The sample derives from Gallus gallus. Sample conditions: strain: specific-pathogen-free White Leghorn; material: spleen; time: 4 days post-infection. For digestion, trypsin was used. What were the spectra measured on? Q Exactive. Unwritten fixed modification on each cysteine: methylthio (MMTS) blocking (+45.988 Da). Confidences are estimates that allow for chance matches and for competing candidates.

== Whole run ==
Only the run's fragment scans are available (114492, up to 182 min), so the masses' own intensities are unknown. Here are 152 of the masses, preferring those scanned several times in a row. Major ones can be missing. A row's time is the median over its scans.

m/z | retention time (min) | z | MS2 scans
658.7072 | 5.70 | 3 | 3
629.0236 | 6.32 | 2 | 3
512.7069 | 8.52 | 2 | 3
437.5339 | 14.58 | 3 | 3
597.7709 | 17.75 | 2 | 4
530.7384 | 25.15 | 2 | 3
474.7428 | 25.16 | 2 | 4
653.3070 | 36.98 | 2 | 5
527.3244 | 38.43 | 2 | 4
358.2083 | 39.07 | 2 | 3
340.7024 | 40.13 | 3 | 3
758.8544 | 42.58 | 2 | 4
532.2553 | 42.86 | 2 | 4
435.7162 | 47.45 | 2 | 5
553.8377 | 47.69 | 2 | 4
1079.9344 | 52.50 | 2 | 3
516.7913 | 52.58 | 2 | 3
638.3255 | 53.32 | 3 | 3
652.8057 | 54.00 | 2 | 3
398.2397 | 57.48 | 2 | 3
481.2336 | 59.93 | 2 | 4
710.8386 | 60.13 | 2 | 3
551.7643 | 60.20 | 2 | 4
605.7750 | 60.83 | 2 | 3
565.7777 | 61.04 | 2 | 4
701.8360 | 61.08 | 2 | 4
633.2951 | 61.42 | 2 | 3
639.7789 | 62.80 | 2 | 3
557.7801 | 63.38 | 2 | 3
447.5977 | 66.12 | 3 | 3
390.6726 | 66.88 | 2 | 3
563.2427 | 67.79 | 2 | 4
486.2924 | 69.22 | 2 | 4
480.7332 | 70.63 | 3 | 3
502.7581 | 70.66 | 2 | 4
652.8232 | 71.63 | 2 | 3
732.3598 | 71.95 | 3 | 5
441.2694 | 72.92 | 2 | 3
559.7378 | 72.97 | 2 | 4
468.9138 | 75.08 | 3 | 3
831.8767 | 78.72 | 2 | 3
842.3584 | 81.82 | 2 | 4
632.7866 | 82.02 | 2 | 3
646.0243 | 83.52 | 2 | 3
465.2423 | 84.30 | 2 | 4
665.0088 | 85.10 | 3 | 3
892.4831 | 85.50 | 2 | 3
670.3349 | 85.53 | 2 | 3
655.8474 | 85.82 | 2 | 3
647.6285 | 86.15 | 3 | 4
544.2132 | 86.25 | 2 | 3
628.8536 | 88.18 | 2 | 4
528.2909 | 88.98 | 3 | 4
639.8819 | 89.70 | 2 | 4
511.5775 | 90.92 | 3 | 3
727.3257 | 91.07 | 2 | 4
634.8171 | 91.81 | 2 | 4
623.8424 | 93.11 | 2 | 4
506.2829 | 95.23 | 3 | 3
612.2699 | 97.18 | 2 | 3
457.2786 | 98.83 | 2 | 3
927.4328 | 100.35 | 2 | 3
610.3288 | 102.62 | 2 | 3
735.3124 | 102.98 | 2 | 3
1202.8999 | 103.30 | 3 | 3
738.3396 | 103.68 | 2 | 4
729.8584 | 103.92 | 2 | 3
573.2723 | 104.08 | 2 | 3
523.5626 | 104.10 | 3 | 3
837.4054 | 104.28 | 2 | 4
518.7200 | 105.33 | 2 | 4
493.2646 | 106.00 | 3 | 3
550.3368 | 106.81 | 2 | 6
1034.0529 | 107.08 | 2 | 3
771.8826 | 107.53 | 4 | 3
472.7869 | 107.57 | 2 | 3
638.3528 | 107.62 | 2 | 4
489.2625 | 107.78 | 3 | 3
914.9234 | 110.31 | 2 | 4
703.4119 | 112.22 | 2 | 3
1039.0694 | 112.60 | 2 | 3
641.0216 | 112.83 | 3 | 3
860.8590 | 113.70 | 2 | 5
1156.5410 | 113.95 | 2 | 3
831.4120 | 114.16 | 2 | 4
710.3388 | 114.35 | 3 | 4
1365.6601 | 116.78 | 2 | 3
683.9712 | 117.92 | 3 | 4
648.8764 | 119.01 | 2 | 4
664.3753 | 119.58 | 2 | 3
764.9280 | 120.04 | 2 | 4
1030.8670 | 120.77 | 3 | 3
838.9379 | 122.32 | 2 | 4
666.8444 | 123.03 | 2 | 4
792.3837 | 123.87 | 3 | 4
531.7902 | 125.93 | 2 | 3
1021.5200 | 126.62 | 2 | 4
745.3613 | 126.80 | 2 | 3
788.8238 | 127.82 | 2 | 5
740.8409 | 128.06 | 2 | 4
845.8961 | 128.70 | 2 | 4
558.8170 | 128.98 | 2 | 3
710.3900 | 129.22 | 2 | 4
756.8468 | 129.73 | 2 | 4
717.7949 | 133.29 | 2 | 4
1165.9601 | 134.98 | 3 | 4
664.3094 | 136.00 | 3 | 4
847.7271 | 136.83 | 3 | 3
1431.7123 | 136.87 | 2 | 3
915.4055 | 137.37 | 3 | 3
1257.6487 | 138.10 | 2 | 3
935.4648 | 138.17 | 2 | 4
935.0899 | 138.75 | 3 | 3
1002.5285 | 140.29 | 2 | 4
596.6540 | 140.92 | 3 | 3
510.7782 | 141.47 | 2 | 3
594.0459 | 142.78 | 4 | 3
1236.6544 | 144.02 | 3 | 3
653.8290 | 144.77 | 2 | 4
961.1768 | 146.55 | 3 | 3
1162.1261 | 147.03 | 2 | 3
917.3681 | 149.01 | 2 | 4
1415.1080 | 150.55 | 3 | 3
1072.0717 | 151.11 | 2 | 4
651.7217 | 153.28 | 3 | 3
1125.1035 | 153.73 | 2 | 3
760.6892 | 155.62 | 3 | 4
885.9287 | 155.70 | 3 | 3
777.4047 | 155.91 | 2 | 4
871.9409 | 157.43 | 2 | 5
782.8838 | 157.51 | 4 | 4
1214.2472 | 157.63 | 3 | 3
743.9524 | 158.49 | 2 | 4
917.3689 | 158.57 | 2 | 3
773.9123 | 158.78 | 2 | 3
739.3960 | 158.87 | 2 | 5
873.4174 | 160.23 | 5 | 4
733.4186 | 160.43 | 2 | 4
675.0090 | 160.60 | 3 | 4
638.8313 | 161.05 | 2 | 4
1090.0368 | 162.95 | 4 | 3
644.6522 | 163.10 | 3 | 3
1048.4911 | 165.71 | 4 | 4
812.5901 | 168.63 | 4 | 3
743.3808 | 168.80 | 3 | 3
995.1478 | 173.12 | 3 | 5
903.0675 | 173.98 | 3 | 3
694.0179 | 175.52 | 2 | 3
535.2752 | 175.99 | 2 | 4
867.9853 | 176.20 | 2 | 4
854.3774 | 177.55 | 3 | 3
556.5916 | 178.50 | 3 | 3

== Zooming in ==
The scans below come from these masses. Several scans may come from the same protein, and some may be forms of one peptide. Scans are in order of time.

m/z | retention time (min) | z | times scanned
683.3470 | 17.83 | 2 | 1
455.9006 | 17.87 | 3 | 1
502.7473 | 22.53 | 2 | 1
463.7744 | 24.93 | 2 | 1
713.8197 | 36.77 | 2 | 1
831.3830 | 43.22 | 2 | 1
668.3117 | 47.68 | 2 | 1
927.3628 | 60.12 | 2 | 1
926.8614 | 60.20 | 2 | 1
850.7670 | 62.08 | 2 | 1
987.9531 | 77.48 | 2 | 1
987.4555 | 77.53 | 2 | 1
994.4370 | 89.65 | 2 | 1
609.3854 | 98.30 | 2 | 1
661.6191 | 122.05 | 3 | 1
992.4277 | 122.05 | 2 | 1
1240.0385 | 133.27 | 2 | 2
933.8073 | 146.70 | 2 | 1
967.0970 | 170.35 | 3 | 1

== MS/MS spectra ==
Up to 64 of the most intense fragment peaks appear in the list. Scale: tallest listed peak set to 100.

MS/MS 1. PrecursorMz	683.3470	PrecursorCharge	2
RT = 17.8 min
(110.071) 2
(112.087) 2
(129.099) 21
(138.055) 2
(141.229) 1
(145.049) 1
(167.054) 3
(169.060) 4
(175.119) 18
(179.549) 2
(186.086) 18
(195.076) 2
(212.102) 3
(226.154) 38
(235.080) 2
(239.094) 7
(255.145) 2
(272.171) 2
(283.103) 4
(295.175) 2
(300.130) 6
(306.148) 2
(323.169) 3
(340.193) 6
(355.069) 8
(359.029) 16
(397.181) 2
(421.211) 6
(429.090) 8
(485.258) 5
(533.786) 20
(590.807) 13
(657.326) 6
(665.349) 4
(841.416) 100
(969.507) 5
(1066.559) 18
Candidates:
- GQNPKPSPAQADR	99%
Peaks accounted for: 841.416 -> y8; 226.154 -> internal-PK; 533.786 -> y10²⁺; 175.119 -> y1; 1066.559 -> y10; 186.086 -> b2; 590.807 -> y11²⁺; 657.326 -> y6; 300.130 -> b3; 421.211 -> y8²⁺; 969.507 -> y9; 485.258 -> y9²⁺; 283.103 -> b3-NH3; 169.060 -> b2-NH3; 212.102 -> internal-NP; 112.087 -> immonium R-NH3; 397.181 -> b4

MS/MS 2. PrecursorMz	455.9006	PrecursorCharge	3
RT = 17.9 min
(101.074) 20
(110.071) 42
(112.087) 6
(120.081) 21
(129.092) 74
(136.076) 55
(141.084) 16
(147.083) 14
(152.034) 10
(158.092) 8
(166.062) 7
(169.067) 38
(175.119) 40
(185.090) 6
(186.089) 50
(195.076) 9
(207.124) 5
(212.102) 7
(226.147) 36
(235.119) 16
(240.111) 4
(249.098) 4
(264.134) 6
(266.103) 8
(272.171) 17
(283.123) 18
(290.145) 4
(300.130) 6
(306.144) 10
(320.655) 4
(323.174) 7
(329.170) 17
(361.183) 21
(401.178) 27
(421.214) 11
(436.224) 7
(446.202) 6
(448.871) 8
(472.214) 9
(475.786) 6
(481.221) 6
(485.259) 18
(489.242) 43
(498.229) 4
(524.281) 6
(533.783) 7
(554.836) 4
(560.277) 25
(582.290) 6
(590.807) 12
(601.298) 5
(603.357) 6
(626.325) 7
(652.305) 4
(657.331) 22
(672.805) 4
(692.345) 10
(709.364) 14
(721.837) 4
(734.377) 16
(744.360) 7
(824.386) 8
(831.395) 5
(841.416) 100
Same neutral mass as scan 1, at another charge and at about the same time. Shared peaks include that scan's b3, y1, y6, y8, y8²⁺, y9²⁺, y10²⁺ and y11²⁺.
Candidates:
- GQNPKPSPAQADR	99%
Peaks accounted for: 841.416 -> y8; 186.089 -> b2; 489.242 -> y4; 175.119 -> y1; 560.277 -> y5; 657.331 -> y6; 361.183 -> y3; 485.259 -> y9²⁺; 329.170 -> y6²⁺; 709.364 -> b7; 590.807 -> y11²⁺; 421.214 -> y8²⁺; 472.214 -> y4-NH3; 158.092 -> a2; 824.386 -> y8-NH3; 212.102 -> internal-NP; 744.360 -> y7; 533.783 -> y10²⁺; 300.130 -> b3; 112.087 -> immonium R-NH3; 582.290 -> y11-NH3²⁺; 290.145 -> y2; 320.655 -> y6-NH3²⁺

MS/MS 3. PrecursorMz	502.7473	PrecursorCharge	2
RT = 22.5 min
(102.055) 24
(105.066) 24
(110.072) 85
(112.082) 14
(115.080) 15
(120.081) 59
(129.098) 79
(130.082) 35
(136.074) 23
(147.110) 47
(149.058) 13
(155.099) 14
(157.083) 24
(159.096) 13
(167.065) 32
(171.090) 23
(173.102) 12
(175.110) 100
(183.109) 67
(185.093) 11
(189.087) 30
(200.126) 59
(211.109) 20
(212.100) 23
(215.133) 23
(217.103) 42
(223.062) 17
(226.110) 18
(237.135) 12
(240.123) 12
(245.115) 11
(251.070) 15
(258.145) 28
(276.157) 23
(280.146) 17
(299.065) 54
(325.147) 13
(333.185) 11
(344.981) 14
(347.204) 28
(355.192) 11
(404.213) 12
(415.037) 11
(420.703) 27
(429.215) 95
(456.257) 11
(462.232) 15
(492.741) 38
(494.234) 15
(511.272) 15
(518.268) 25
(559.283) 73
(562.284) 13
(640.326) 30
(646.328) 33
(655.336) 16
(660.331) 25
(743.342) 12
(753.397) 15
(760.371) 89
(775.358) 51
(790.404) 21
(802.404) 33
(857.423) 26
Candidates:
- TEKSAPDEK	55%
- FPNQNQTR	25%
Peaks accounted for (top candidate): 559.283 -> y5; 147.110 -> y1; 258.145 -> y2-H2O; 102.055 -> immonium E; 276.157 -> y2; 494.234 -> parent-NH3²⁺

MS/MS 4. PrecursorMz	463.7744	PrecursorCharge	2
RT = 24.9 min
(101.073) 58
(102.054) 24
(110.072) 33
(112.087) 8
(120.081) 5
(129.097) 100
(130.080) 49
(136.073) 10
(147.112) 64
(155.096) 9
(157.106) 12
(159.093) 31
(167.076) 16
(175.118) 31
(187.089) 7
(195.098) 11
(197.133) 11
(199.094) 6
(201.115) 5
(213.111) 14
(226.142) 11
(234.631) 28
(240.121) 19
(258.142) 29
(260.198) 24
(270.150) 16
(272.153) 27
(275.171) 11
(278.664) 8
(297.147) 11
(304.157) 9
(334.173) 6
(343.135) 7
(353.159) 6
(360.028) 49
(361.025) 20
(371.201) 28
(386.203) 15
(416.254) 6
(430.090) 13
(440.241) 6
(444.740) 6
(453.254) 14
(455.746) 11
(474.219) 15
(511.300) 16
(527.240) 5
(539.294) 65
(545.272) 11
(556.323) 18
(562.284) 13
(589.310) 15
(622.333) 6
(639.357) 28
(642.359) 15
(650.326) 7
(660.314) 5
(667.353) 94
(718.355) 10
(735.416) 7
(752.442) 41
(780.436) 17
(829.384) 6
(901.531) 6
Candidates:
- RDVPAQLK	35%
Peaks accounted for: 667.353 -> b6; 539.294 -> b5; 147.112 -> y1; 752.442 -> y7-H2O; 371.201 -> b3; 639.357 -> a6; 234.631 -> b4²⁺; 260.198 -> y2; 780.436 -> b7; 511.300 -> a5; 270.150 -> b5²⁺; 112.087 -> immonium R-NH3; 650.326 -> b6-NH3; 334.173 -> b6²⁺

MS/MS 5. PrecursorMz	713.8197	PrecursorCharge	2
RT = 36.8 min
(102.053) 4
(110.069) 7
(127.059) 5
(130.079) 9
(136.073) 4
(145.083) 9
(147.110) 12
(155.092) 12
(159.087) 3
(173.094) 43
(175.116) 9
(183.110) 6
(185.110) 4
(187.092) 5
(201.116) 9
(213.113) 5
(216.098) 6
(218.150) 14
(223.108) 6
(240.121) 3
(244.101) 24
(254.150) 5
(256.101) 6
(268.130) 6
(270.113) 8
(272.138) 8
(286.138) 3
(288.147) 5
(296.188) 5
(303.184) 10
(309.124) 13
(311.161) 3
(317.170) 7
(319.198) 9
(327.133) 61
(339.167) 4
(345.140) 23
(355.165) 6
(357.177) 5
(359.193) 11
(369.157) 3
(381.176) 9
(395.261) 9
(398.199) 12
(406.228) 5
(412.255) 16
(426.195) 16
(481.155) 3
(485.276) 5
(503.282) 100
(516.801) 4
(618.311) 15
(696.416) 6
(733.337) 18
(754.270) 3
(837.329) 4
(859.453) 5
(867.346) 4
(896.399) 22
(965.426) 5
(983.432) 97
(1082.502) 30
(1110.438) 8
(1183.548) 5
Candidates:
- GDATVSYDDPSTAK	99%
Peaks accounted for: 503.282 -> y5; 983.432 -> y9; 327.133 -> b4-H2O; 1082.502 -> y10; 345.140 -> b4; 896.399 -> y8; 733.337 -> y7; 426.195 -> b5-H2O; 618.311 -> y6; 218.150 -> y2; 359.193 -> internal-ATVS; 319.198 -> y3; 268.130 -> internal-PST-H2O; 216.098 -> a3; 485.276 -> y5-H2O; 965.426 -> y9-H2O; 357.177 -> internal-PSTA; 406.228 -> y4; 1183.548 -> y11; 136.073 -> immonium Y; 481.155 -> internal-SYDD; 286.138 -> internal-PST

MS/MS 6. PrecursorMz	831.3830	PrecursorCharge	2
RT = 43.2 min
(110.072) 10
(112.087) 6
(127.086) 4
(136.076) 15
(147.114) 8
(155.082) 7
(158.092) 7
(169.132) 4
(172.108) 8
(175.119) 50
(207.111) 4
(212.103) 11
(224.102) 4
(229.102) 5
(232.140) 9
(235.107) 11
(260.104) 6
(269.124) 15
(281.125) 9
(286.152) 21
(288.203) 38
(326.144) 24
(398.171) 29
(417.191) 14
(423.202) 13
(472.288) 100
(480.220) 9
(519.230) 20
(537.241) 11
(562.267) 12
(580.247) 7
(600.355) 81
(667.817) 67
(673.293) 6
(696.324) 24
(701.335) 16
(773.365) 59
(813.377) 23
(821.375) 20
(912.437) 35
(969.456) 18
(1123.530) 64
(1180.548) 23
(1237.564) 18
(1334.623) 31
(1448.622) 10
Candidates:
- GGPGGPGGPGGPGGPSGPMGR via the M+2 peak	90%
Peaks accounted for: 667.817 -> y16²⁺; 1123.530 -> y13; 773.365 -> y19²⁺; 175.119 -> y1; 912.437 -> y10; 1334.623 -> y16; 326.144 -> b5; 696.324 -> y17²⁺; 1180.548 -> y14; 821.375 -> parent-H2O²⁺; 519.230 -> b8-H2O; 1237.564 -> y15; 969.456 -> y11; 701.335 -> y7; 269.124 -> b4; 423.202 -> b6; 562.267 -> y13²⁺; 212.103 -> b3; 537.241 -> b8; 232.140 -> y2; 480.220 -> b7; 158.092 -> y1-NH3; 155.082 -> internal-GP; 112.087 -> immonium R-NH3; 229.102 -> internal-PM; 127.086 -> internal-GP-CO

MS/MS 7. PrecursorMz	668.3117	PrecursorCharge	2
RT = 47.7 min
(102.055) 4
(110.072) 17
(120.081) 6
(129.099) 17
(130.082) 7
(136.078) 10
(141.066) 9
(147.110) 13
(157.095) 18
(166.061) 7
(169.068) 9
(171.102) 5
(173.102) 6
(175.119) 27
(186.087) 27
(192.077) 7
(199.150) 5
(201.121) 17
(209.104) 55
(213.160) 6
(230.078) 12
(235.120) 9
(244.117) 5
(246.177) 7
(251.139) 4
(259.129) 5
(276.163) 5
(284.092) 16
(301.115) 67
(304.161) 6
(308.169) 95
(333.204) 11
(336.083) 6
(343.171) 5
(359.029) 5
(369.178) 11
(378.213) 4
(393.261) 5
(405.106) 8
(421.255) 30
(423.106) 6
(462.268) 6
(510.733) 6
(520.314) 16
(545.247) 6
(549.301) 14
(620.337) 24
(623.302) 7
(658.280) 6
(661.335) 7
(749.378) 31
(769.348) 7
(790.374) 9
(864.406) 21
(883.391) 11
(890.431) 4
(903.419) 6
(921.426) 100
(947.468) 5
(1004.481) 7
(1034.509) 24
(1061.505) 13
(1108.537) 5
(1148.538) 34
Candidates:
- ANDLGDEASSVTR via the M+1 peak	99%
Peaks accounted for: 921.426 -> y9; 301.115 -> b3; 749.378 -> y7; 175.119 -> y1; 186.087 -> b2; 1034.509 -> y10; 620.337 -> y6; 864.406 -> y8; 549.301 -> y5; 903.419 -> y9-H2O; 462.268 -> y4; 276.163 -> y2; 102.055 -> immonium E

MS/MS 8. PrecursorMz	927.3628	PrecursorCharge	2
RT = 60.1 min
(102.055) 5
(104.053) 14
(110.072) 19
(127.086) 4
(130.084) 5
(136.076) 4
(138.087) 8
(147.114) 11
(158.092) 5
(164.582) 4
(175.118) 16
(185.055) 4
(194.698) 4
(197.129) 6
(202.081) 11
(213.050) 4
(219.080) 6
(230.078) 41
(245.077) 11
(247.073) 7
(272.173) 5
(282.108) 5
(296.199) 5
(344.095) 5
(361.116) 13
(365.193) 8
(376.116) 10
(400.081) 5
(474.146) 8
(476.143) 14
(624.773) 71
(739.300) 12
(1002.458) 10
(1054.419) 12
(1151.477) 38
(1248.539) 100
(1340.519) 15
Candidates:
- NDMDEPPSGDFGGEEEK via the M+1 peak	90%
Peaks accounted for: 1248.539 -> y12; 624.773 -> y12²⁺; 230.078 -> b2; 1151.477 -> y11; 104.053 -> immonium M; 476.143 -> b4; 361.116 -> b3; 1054.419 -> y10; 245.077 -> internal-DE; 147.114 -> y1; 202.081 -> a2; 376.116 -> internal-MDE; 247.073 -> internal-DM; 219.080 -> internal-DM-CO; 130.084 -> y1-NH3; 344.095 -> b3-NH3; 102.055 -> immonium E; 213.050 -> b2-NH3

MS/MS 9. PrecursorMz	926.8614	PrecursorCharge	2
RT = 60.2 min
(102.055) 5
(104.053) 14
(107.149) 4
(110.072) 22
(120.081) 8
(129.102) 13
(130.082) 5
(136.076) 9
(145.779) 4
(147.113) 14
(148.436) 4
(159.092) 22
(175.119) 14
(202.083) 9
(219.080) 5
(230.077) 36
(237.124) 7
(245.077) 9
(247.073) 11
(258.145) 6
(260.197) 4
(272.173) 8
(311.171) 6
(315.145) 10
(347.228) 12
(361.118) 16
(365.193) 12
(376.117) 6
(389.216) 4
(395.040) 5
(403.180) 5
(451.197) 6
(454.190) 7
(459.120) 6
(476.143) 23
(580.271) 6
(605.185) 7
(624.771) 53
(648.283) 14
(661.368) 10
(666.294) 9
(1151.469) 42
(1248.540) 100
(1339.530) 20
Candidates:
- NDMDEPPSGDFGGEEEK	90%
Peaks accounted for: 1248.540 -> y12; 624.771 -> y12²⁺; 1151.469 -> y11; 230.077 -> b2; 476.143 -> b4; 361.118 -> b3; 104.053 -> immonium M; 648.283 -> y6; 147.113 -> y1; 129.102 -> y1-H2O; 247.073 -> internal-DM; 245.077 -> internal-DE; 202.083 -> a2; 120.081 -> immonium F; 454.190 -> internal-PPSGD; 605.185 -> b5; 376.117 -> internal-MDE; 459.120 -> b4-NH3; 258.145 -> y2-H2O; 219.080 -> internal-DM-CO; 102.055 -> immonium E

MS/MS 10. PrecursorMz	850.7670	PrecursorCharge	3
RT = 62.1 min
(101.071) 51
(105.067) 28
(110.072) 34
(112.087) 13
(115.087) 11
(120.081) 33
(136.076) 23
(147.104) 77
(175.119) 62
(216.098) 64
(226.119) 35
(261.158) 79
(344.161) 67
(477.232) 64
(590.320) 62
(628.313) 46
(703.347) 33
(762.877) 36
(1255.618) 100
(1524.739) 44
Candidates:
- SQQLLQAQQPTAPQAQQGGFSAHK via the M+1 peak	60%
Peaks accounted for: 1255.618 -> y12; 344.161 -> b3; 216.098 -> b2; 101.071 -> immonium Q; 628.313 -> y12²⁺; 1524.739 -> y15; 762.877 -> y15²⁺; 226.119 -> internal-QP; 110.072 -> immonium H; 703.347 -> y7; 120.081 -> immonium F

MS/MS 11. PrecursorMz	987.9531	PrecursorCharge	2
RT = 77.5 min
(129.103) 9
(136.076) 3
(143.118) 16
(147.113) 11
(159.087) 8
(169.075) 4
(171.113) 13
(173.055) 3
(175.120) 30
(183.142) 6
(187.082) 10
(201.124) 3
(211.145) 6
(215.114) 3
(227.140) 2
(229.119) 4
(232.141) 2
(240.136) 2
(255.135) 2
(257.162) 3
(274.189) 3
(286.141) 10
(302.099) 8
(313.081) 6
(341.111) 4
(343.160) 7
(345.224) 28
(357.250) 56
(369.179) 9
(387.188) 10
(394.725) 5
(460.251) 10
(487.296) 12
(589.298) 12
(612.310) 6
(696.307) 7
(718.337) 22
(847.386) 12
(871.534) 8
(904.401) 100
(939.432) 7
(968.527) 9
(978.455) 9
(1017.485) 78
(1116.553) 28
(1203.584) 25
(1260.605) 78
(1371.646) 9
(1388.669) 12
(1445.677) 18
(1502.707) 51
Candidates:
- GLDGEGGQGSVLGEEEDAVR via the M+1 peak	99%
Peaks accounted for: 904.401 -> y8; 1260.605 -> y12; 1017.485 -> y9; 1502.707 -> y15; 175.120 -> y1; 345.224 -> y3; 1116.553 -> y10; 1203.584 -> y11; 718.337 -> y6; 1445.677 -> y14; 143.118 -> a2; 171.113 -> b2; 589.298 -> y5; 847.386 -> y7; 1388.669 -> y13; 460.251 -> y4; 286.141 -> b3; 978.455 -> parent-H2O²⁺; 1371.646 -> y13-NH3; 302.099 -> internal-DGE; 343.160 -> b4; 229.119 -> internal-LD; 274.189 -> y2; 173.055 -> internal-DG; 257.162 -> y2-NH3; 201.124 -> internal-LD-CO

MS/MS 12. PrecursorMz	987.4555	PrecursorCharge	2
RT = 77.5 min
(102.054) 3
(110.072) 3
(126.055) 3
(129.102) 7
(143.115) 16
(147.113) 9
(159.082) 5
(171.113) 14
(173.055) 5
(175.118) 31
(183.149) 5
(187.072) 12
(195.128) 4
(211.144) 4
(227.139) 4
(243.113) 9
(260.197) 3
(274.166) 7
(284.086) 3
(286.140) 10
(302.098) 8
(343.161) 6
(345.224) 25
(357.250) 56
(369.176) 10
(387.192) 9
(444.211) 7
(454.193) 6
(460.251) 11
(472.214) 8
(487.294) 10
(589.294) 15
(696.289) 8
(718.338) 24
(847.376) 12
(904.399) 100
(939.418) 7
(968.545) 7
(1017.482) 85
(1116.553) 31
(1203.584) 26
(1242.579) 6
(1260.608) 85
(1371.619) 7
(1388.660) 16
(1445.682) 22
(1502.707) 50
Candidates:
- GLDGEGGQGSVLGEEEDAVR	99%
Peaks accounted for: 904.399 -> y8; 1017.482 -> y9; 1260.608 -> y12; 1502.707 -> y15; 1116.553 -> y10; 175.118 -> y1; 1203.584 -> y11; 345.224 -> y3; 718.338 -> y6; 1445.682 -> y14; 143.115 -> a2; 1388.660 -> y13; 589.294 -> y5; 171.113 -> b2; 847.376 -> y7; 187.072 -> internal-GE; 460.251 -> y4; 286.140 -> b3; 696.289 -> b8-H2O; 302.098 -> internal-DGE; 939.418 -> b11-H2O; 454.193 -> b5-H2O; 343.161 -> b4; 173.055 -> internal-DG; 284.086 -> internal-DGE-H2O; 102.054 -> immonium E

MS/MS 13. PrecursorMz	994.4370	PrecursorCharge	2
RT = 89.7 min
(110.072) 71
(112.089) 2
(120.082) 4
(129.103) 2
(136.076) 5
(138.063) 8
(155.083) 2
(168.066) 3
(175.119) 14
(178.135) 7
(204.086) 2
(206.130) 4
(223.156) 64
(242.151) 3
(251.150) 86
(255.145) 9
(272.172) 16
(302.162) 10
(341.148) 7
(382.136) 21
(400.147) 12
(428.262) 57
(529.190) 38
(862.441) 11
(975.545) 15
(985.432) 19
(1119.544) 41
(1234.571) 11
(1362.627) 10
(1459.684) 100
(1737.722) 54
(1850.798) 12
Candidates:
- HLCEPGADGAETFADGVPR	99%
Peaks accounted for: 1459.684 -> y15; 251.150 -> b2; 110.072 -> immonium H; 223.156 -> a2; 428.262 -> y4; 1737.722 -> y17; 1119.544 -> y11; 529.190 -> b4; 382.136 -> b3-H2O; 985.432 -> parent-H2O²⁺; 272.172 -> y2; 175.119 -> y1; 400.147 -> b3; 1850.798 -> y18; 1234.571 -> y12; 862.441 -> y8; 1362.627 -> y14; 255.145 -> y2-NH3; 341.148 -> internal-PGAD; 120.082 -> immonium F; 155.083 -> internal-PG

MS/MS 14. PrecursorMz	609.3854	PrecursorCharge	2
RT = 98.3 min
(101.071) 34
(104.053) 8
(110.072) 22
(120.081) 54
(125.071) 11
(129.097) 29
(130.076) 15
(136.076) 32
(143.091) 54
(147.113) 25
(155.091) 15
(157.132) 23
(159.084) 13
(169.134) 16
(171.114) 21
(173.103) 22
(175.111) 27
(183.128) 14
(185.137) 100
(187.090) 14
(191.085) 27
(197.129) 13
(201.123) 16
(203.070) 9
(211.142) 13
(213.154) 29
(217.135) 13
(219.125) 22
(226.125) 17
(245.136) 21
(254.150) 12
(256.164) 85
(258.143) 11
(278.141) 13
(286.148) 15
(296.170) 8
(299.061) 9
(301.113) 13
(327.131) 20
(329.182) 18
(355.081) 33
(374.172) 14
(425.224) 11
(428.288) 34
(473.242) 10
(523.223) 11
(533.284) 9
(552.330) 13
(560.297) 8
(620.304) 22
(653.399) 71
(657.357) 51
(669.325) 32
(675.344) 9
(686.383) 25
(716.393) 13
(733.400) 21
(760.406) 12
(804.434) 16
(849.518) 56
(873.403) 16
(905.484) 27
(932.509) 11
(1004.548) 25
Candidates:
- LAALPVPQPLAK	65%
Peaks accounted for: 256.164 -> b3; 653.399 -> y6; 849.518 -> y8; 428.288 -> y4; 101.071 -> immonium Q; 147.113 -> y1; 157.132 -> a2; 201.123 -> y2-NH3
Probably co-isolated: LVVTALSPNFR/2 at m/z 608.86, with 533.284 -> y4; 733.400 -> y6; 804.434 -> y7; 905.484 -> y8; 1004.548 -> y9

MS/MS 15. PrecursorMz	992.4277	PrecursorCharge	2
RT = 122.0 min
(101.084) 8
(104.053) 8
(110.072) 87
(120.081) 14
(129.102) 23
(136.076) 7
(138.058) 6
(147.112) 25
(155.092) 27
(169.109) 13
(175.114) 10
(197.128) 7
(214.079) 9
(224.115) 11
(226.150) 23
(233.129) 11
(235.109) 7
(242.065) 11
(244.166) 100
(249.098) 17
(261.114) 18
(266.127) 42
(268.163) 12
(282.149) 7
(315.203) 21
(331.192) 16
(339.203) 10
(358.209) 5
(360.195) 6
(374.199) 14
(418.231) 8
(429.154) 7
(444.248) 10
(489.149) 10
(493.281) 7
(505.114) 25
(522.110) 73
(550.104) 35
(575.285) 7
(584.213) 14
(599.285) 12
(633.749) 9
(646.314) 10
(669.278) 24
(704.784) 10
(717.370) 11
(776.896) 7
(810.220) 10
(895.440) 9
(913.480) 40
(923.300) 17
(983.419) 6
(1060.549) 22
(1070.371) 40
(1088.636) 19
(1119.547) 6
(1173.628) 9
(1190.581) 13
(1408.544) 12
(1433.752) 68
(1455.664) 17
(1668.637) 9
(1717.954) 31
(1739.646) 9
Candidates:
- CCNHPYLFPVAAMEAPK via the M+1 peak	99%
Peaks accounted for: 244.166 -> y2; 110.072 -> immonium H; 522.110 -> a4; 1433.752 -> y13; 913.480 -> y9; 1070.371 -> b8; 550.104 -> b4; 147.112 -> y1; 669.278 -> b11²⁺; 129.102 -> y1-H2O; 1060.549 -> y10; 315.203 -> y3; 923.300 -> b7; 584.213 -> b9²⁺; 120.081 -> immonium F; 268.163 -> internal-PVA; 1408.544 -> b12; 599.285 -> internal-PVAAME; 717.370 -> y7; 810.220 -> b6; 444.248 -> y4; 704.784 -> b12²⁺; 646.314 -> y6; 339.203 -> internal-PVAA; 1173.628 -> y11; 633.749 -> b10²⁺; 1668.637 -> b14; 104.053 -> immonium M; 575.285 -> y5; 136.076 -> immonium Y; 197.128 -> internal-PV; 776.896 -> y14-H2O²⁺; 983.419 -> parent-NH3²⁺; 358.209 -> internal-LFP

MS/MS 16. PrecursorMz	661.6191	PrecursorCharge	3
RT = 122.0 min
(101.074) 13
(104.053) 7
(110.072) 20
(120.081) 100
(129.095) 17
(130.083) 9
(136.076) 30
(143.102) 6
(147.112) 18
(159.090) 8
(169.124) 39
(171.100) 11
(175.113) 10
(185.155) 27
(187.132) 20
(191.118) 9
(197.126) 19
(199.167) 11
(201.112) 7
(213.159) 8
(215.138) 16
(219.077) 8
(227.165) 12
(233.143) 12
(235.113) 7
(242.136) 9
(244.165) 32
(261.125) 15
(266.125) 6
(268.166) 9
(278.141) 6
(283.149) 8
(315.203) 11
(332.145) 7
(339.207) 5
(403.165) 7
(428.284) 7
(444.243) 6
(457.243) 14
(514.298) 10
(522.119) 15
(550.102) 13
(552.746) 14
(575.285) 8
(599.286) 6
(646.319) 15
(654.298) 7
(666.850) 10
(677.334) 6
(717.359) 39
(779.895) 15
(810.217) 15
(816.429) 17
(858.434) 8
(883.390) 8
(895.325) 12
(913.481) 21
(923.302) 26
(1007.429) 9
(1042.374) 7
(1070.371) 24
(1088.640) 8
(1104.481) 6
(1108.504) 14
Candidates:
- CCNHPYLFPVAAMEAPK	99%
Peaks accounted for: 120.081 -> immonium F; 717.359 -> y7; 244.165 -> y2; 136.076 -> immonium Y; 923.302 -> b7; 1070.371 -> b8; 913.481 -> y9; 110.072 -> immonium H; 197.126 -> internal-PV; 147.112 -> y1; 816.429 -> y8; 646.319 -> y6; 810.217 -> b6; 261.125 -> internal-PY; 457.243 -> y9²⁺; 550.102 -> b4; 315.203 -> y3; 268.166 -> internal-PVA; 575.285 -> y5; 104.053 -> immonium M; 1042.374 -> a8; 403.165 -> internal-AAME; 444.243 -> y4; 599.286 -> internal-PVAAME

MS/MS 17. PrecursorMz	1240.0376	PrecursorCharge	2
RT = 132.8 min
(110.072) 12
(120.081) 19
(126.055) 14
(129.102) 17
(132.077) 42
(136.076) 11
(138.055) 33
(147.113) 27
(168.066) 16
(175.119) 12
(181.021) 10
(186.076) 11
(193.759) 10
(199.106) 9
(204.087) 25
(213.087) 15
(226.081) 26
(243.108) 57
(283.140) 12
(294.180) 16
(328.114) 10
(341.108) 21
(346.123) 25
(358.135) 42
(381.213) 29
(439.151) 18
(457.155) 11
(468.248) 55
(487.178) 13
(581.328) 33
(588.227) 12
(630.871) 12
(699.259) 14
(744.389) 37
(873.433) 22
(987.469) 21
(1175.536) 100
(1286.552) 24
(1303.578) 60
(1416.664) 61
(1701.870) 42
Candidates:
- NQDETEDTELQGMNEYLSSFK via the M+1 peak	90%
Peaks accounted for: 1175.536 -> y10; 1416.664 -> y12; 243.108 -> b2; 468.248 -> y4; 358.135 -> b3; 744.389 -> y6; 581.328 -> y5; 381.213 -> y3; 147.113 -> y1; 226.081 -> b2-NH3; 346.123 -> internal-DET; 873.433 -> y7; 987.469 -> y8; 341.108 -> b3-NH3; 120.081 -> immonium F; 129.102 -> y1-H2O; 294.180 -> y2; 699.259 -> b6-H2O; 487.178 -> b4; 588.227 -> b5; 136.076 -> immonium Y; 328.114 -> internal-DET-H2O

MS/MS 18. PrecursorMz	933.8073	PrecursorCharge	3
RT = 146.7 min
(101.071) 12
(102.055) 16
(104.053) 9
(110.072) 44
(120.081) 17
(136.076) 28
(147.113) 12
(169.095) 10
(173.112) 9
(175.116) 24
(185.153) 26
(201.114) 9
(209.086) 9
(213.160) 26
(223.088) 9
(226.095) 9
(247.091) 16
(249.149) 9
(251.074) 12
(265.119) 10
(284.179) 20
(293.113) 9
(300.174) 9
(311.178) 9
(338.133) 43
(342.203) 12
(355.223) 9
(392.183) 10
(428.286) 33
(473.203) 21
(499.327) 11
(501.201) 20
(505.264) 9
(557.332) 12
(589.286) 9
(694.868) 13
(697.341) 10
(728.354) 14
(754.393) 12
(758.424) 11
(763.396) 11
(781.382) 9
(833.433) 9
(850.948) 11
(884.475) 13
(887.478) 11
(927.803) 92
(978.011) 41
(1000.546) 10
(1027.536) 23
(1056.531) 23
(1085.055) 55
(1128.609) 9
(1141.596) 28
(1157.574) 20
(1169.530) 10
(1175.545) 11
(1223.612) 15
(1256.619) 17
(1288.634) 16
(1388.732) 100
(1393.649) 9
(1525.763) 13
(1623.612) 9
Candidates:
- QPEYLDVTGGTLHPYQLEGLNWLR	99%
Peaks accounted for: 1388.732 -> y11; 927.803 -> parent-H2O³⁺; 1085.055 -> y19²⁺; 110.072 -> immonium H; 338.133 -> b3-NH3; 978.011 -> y17²⁺; 136.076 -> immonium Y; 1141.596 -> y20²⁺; 175.116 -> y1; 1027.536 -> y18²⁺; 501.201 -> b4-NH3; 1256.619 -> b22²⁺; 102.055 -> immonium E; 694.868 -> y11²⁺; 1525.763 -> y12; 754.393 -> y12-H2O²⁺; 101.071 -> a1; 887.478 -> y7; 763.396 -> y12²⁺; 758.424 -> y6; 1000.546 -> y8; 392.183 -> internal-YLD; 697.341 -> b13-H2O²⁺; 265.119 -> internal-EY-CO; 1128.609 -> y9; 293.113 -> internal-EY; 1393.649 -> b13-H2O

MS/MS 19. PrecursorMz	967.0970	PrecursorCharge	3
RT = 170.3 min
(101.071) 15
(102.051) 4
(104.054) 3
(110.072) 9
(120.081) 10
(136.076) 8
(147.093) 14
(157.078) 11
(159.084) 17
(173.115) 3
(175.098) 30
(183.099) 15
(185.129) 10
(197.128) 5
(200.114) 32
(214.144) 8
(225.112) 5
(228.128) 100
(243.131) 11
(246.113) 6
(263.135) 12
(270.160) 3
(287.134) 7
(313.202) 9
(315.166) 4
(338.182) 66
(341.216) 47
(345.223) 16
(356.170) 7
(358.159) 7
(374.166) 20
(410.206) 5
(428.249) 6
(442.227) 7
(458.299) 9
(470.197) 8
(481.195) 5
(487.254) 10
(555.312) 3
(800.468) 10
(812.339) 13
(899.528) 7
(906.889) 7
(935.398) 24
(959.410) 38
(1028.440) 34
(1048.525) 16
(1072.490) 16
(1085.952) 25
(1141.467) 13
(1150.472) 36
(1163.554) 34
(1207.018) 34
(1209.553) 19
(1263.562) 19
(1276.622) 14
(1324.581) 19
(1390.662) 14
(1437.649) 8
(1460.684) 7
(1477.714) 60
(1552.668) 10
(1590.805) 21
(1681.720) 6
Candidates:
- SSAQLLEDWGMEDIDHIFTEEDYR	99%
Peaks accounted for: 338.182 -> y2; 959.410 -> y7; 1150.472 -> y18²⁺; 1207.018 -> y19²⁺; 1028.440 -> y16²⁺; 1085.952 -> y17²⁺; 935.398 -> y15²⁺; 374.166 -> b4; 1324.581 -> y10; 1209.553 -> y9; 1263.562 -> y20²⁺; 1072.490 -> y8; 101.071 -> immonium Q; 1141.467 -> y18-H2O²⁺; 812.339 -> y6; 120.081 -> immonium F; 487.254 -> b5; 1552.668 -> y12; 110.072 -> immonium H; 136.076 -> immonium Y; 1437.649 -> y11; 287.134 -> internal-SAQ; 906.889 -> y14²⁺; 358.159 -> internal-LED; 1681.720 -> y13; 104.054 -> immonium M

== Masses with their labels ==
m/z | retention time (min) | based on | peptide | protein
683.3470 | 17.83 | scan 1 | GQNPKPSPAQADR | ZC3H18
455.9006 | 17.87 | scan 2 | GQNPKPSPAQADR | ZC3H18
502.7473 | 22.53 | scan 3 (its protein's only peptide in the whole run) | TEKSAPDEK (uncertain) | Stac3, if the peptide is right (rests on one peptide)
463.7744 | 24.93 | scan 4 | RDVPAQLK (only a guess) | ZC3H18, if the peptide is right
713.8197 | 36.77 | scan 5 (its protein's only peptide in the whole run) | GDATVSYDDPSTAK | RRM domain-containing protein (Q5ZML8) (rests on one peptide)
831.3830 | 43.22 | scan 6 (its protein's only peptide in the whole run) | GGPGGPGGPGGPGGPSGPMGR via the M+2 peak | RRM domain-containing protein (Q5ZML8) (rests on one peptide)
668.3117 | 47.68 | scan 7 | ANDLGDEASSVTR via the M+1 peak | ZC3H18
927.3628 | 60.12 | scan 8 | NDMDEPPSGDFGGEEEK via the M+1 peak | CHD4
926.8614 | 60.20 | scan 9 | NDMDEPPSGDFGGEEEK | CHD4
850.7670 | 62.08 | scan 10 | SQQLLQAQQPTAPQAQQGGFSAHK via the M+1 peak (uncertain) | ZC3H18, if the peptide is right
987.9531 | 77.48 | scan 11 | GLDGEGGQGSVLGEEEDAVR via the M+1 peak | ZC3H18
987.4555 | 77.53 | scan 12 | GLDGEGGQGSVLGEEEDAVR | ZC3H18
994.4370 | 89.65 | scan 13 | HLCEPGADGAETFADGVPR | CHD4
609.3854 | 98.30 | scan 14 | LAALPVPQPLAK (uncertain) | ZC3H18, if the peptide is right
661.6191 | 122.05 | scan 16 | CCNHPYLFPVAAMEAPK | CHD4
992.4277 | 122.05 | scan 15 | CCNHPYLFPVAAMEAPK via the M+1 peak | CHD4
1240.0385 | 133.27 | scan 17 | NQDETEDTELQGMNEYLSSFK via the M+1 peak | -
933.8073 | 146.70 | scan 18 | QPEYLDVTGGTLHPYQLEGLNWLR | CHD4
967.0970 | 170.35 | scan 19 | SSAQLLEDWGMEDIDHIFTEEDYR | CHD4

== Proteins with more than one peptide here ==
- Scans 1, 2, 7, 11 and 12: 3 peptides of Zinc finger CCCH-type containing 18 (ZC3H18, A0A8V0XY26). These scans cover residues 34-53, 100-112 and 915-927 of its 992 residues. Scans 4, 10 and 14 may belong here too.
- Scans 5 and 6: 2 peptides of RRM domain-containing protein (RCJMB04_1k19, Q5ZML8). These scans cover residues 412-425 and 473-493 of its 689 residues.
- Scans 8, 9, 13, 15, 16, 18 and 19: 5 peptides of Chromodomain-helicase-DNA-binding protein 4 (CHD4, A0A8V0ZGB8). These scans cover residues 143-166, 572-588, 709-732, 1012-1028 and 1459-1477 of its 1916 residues.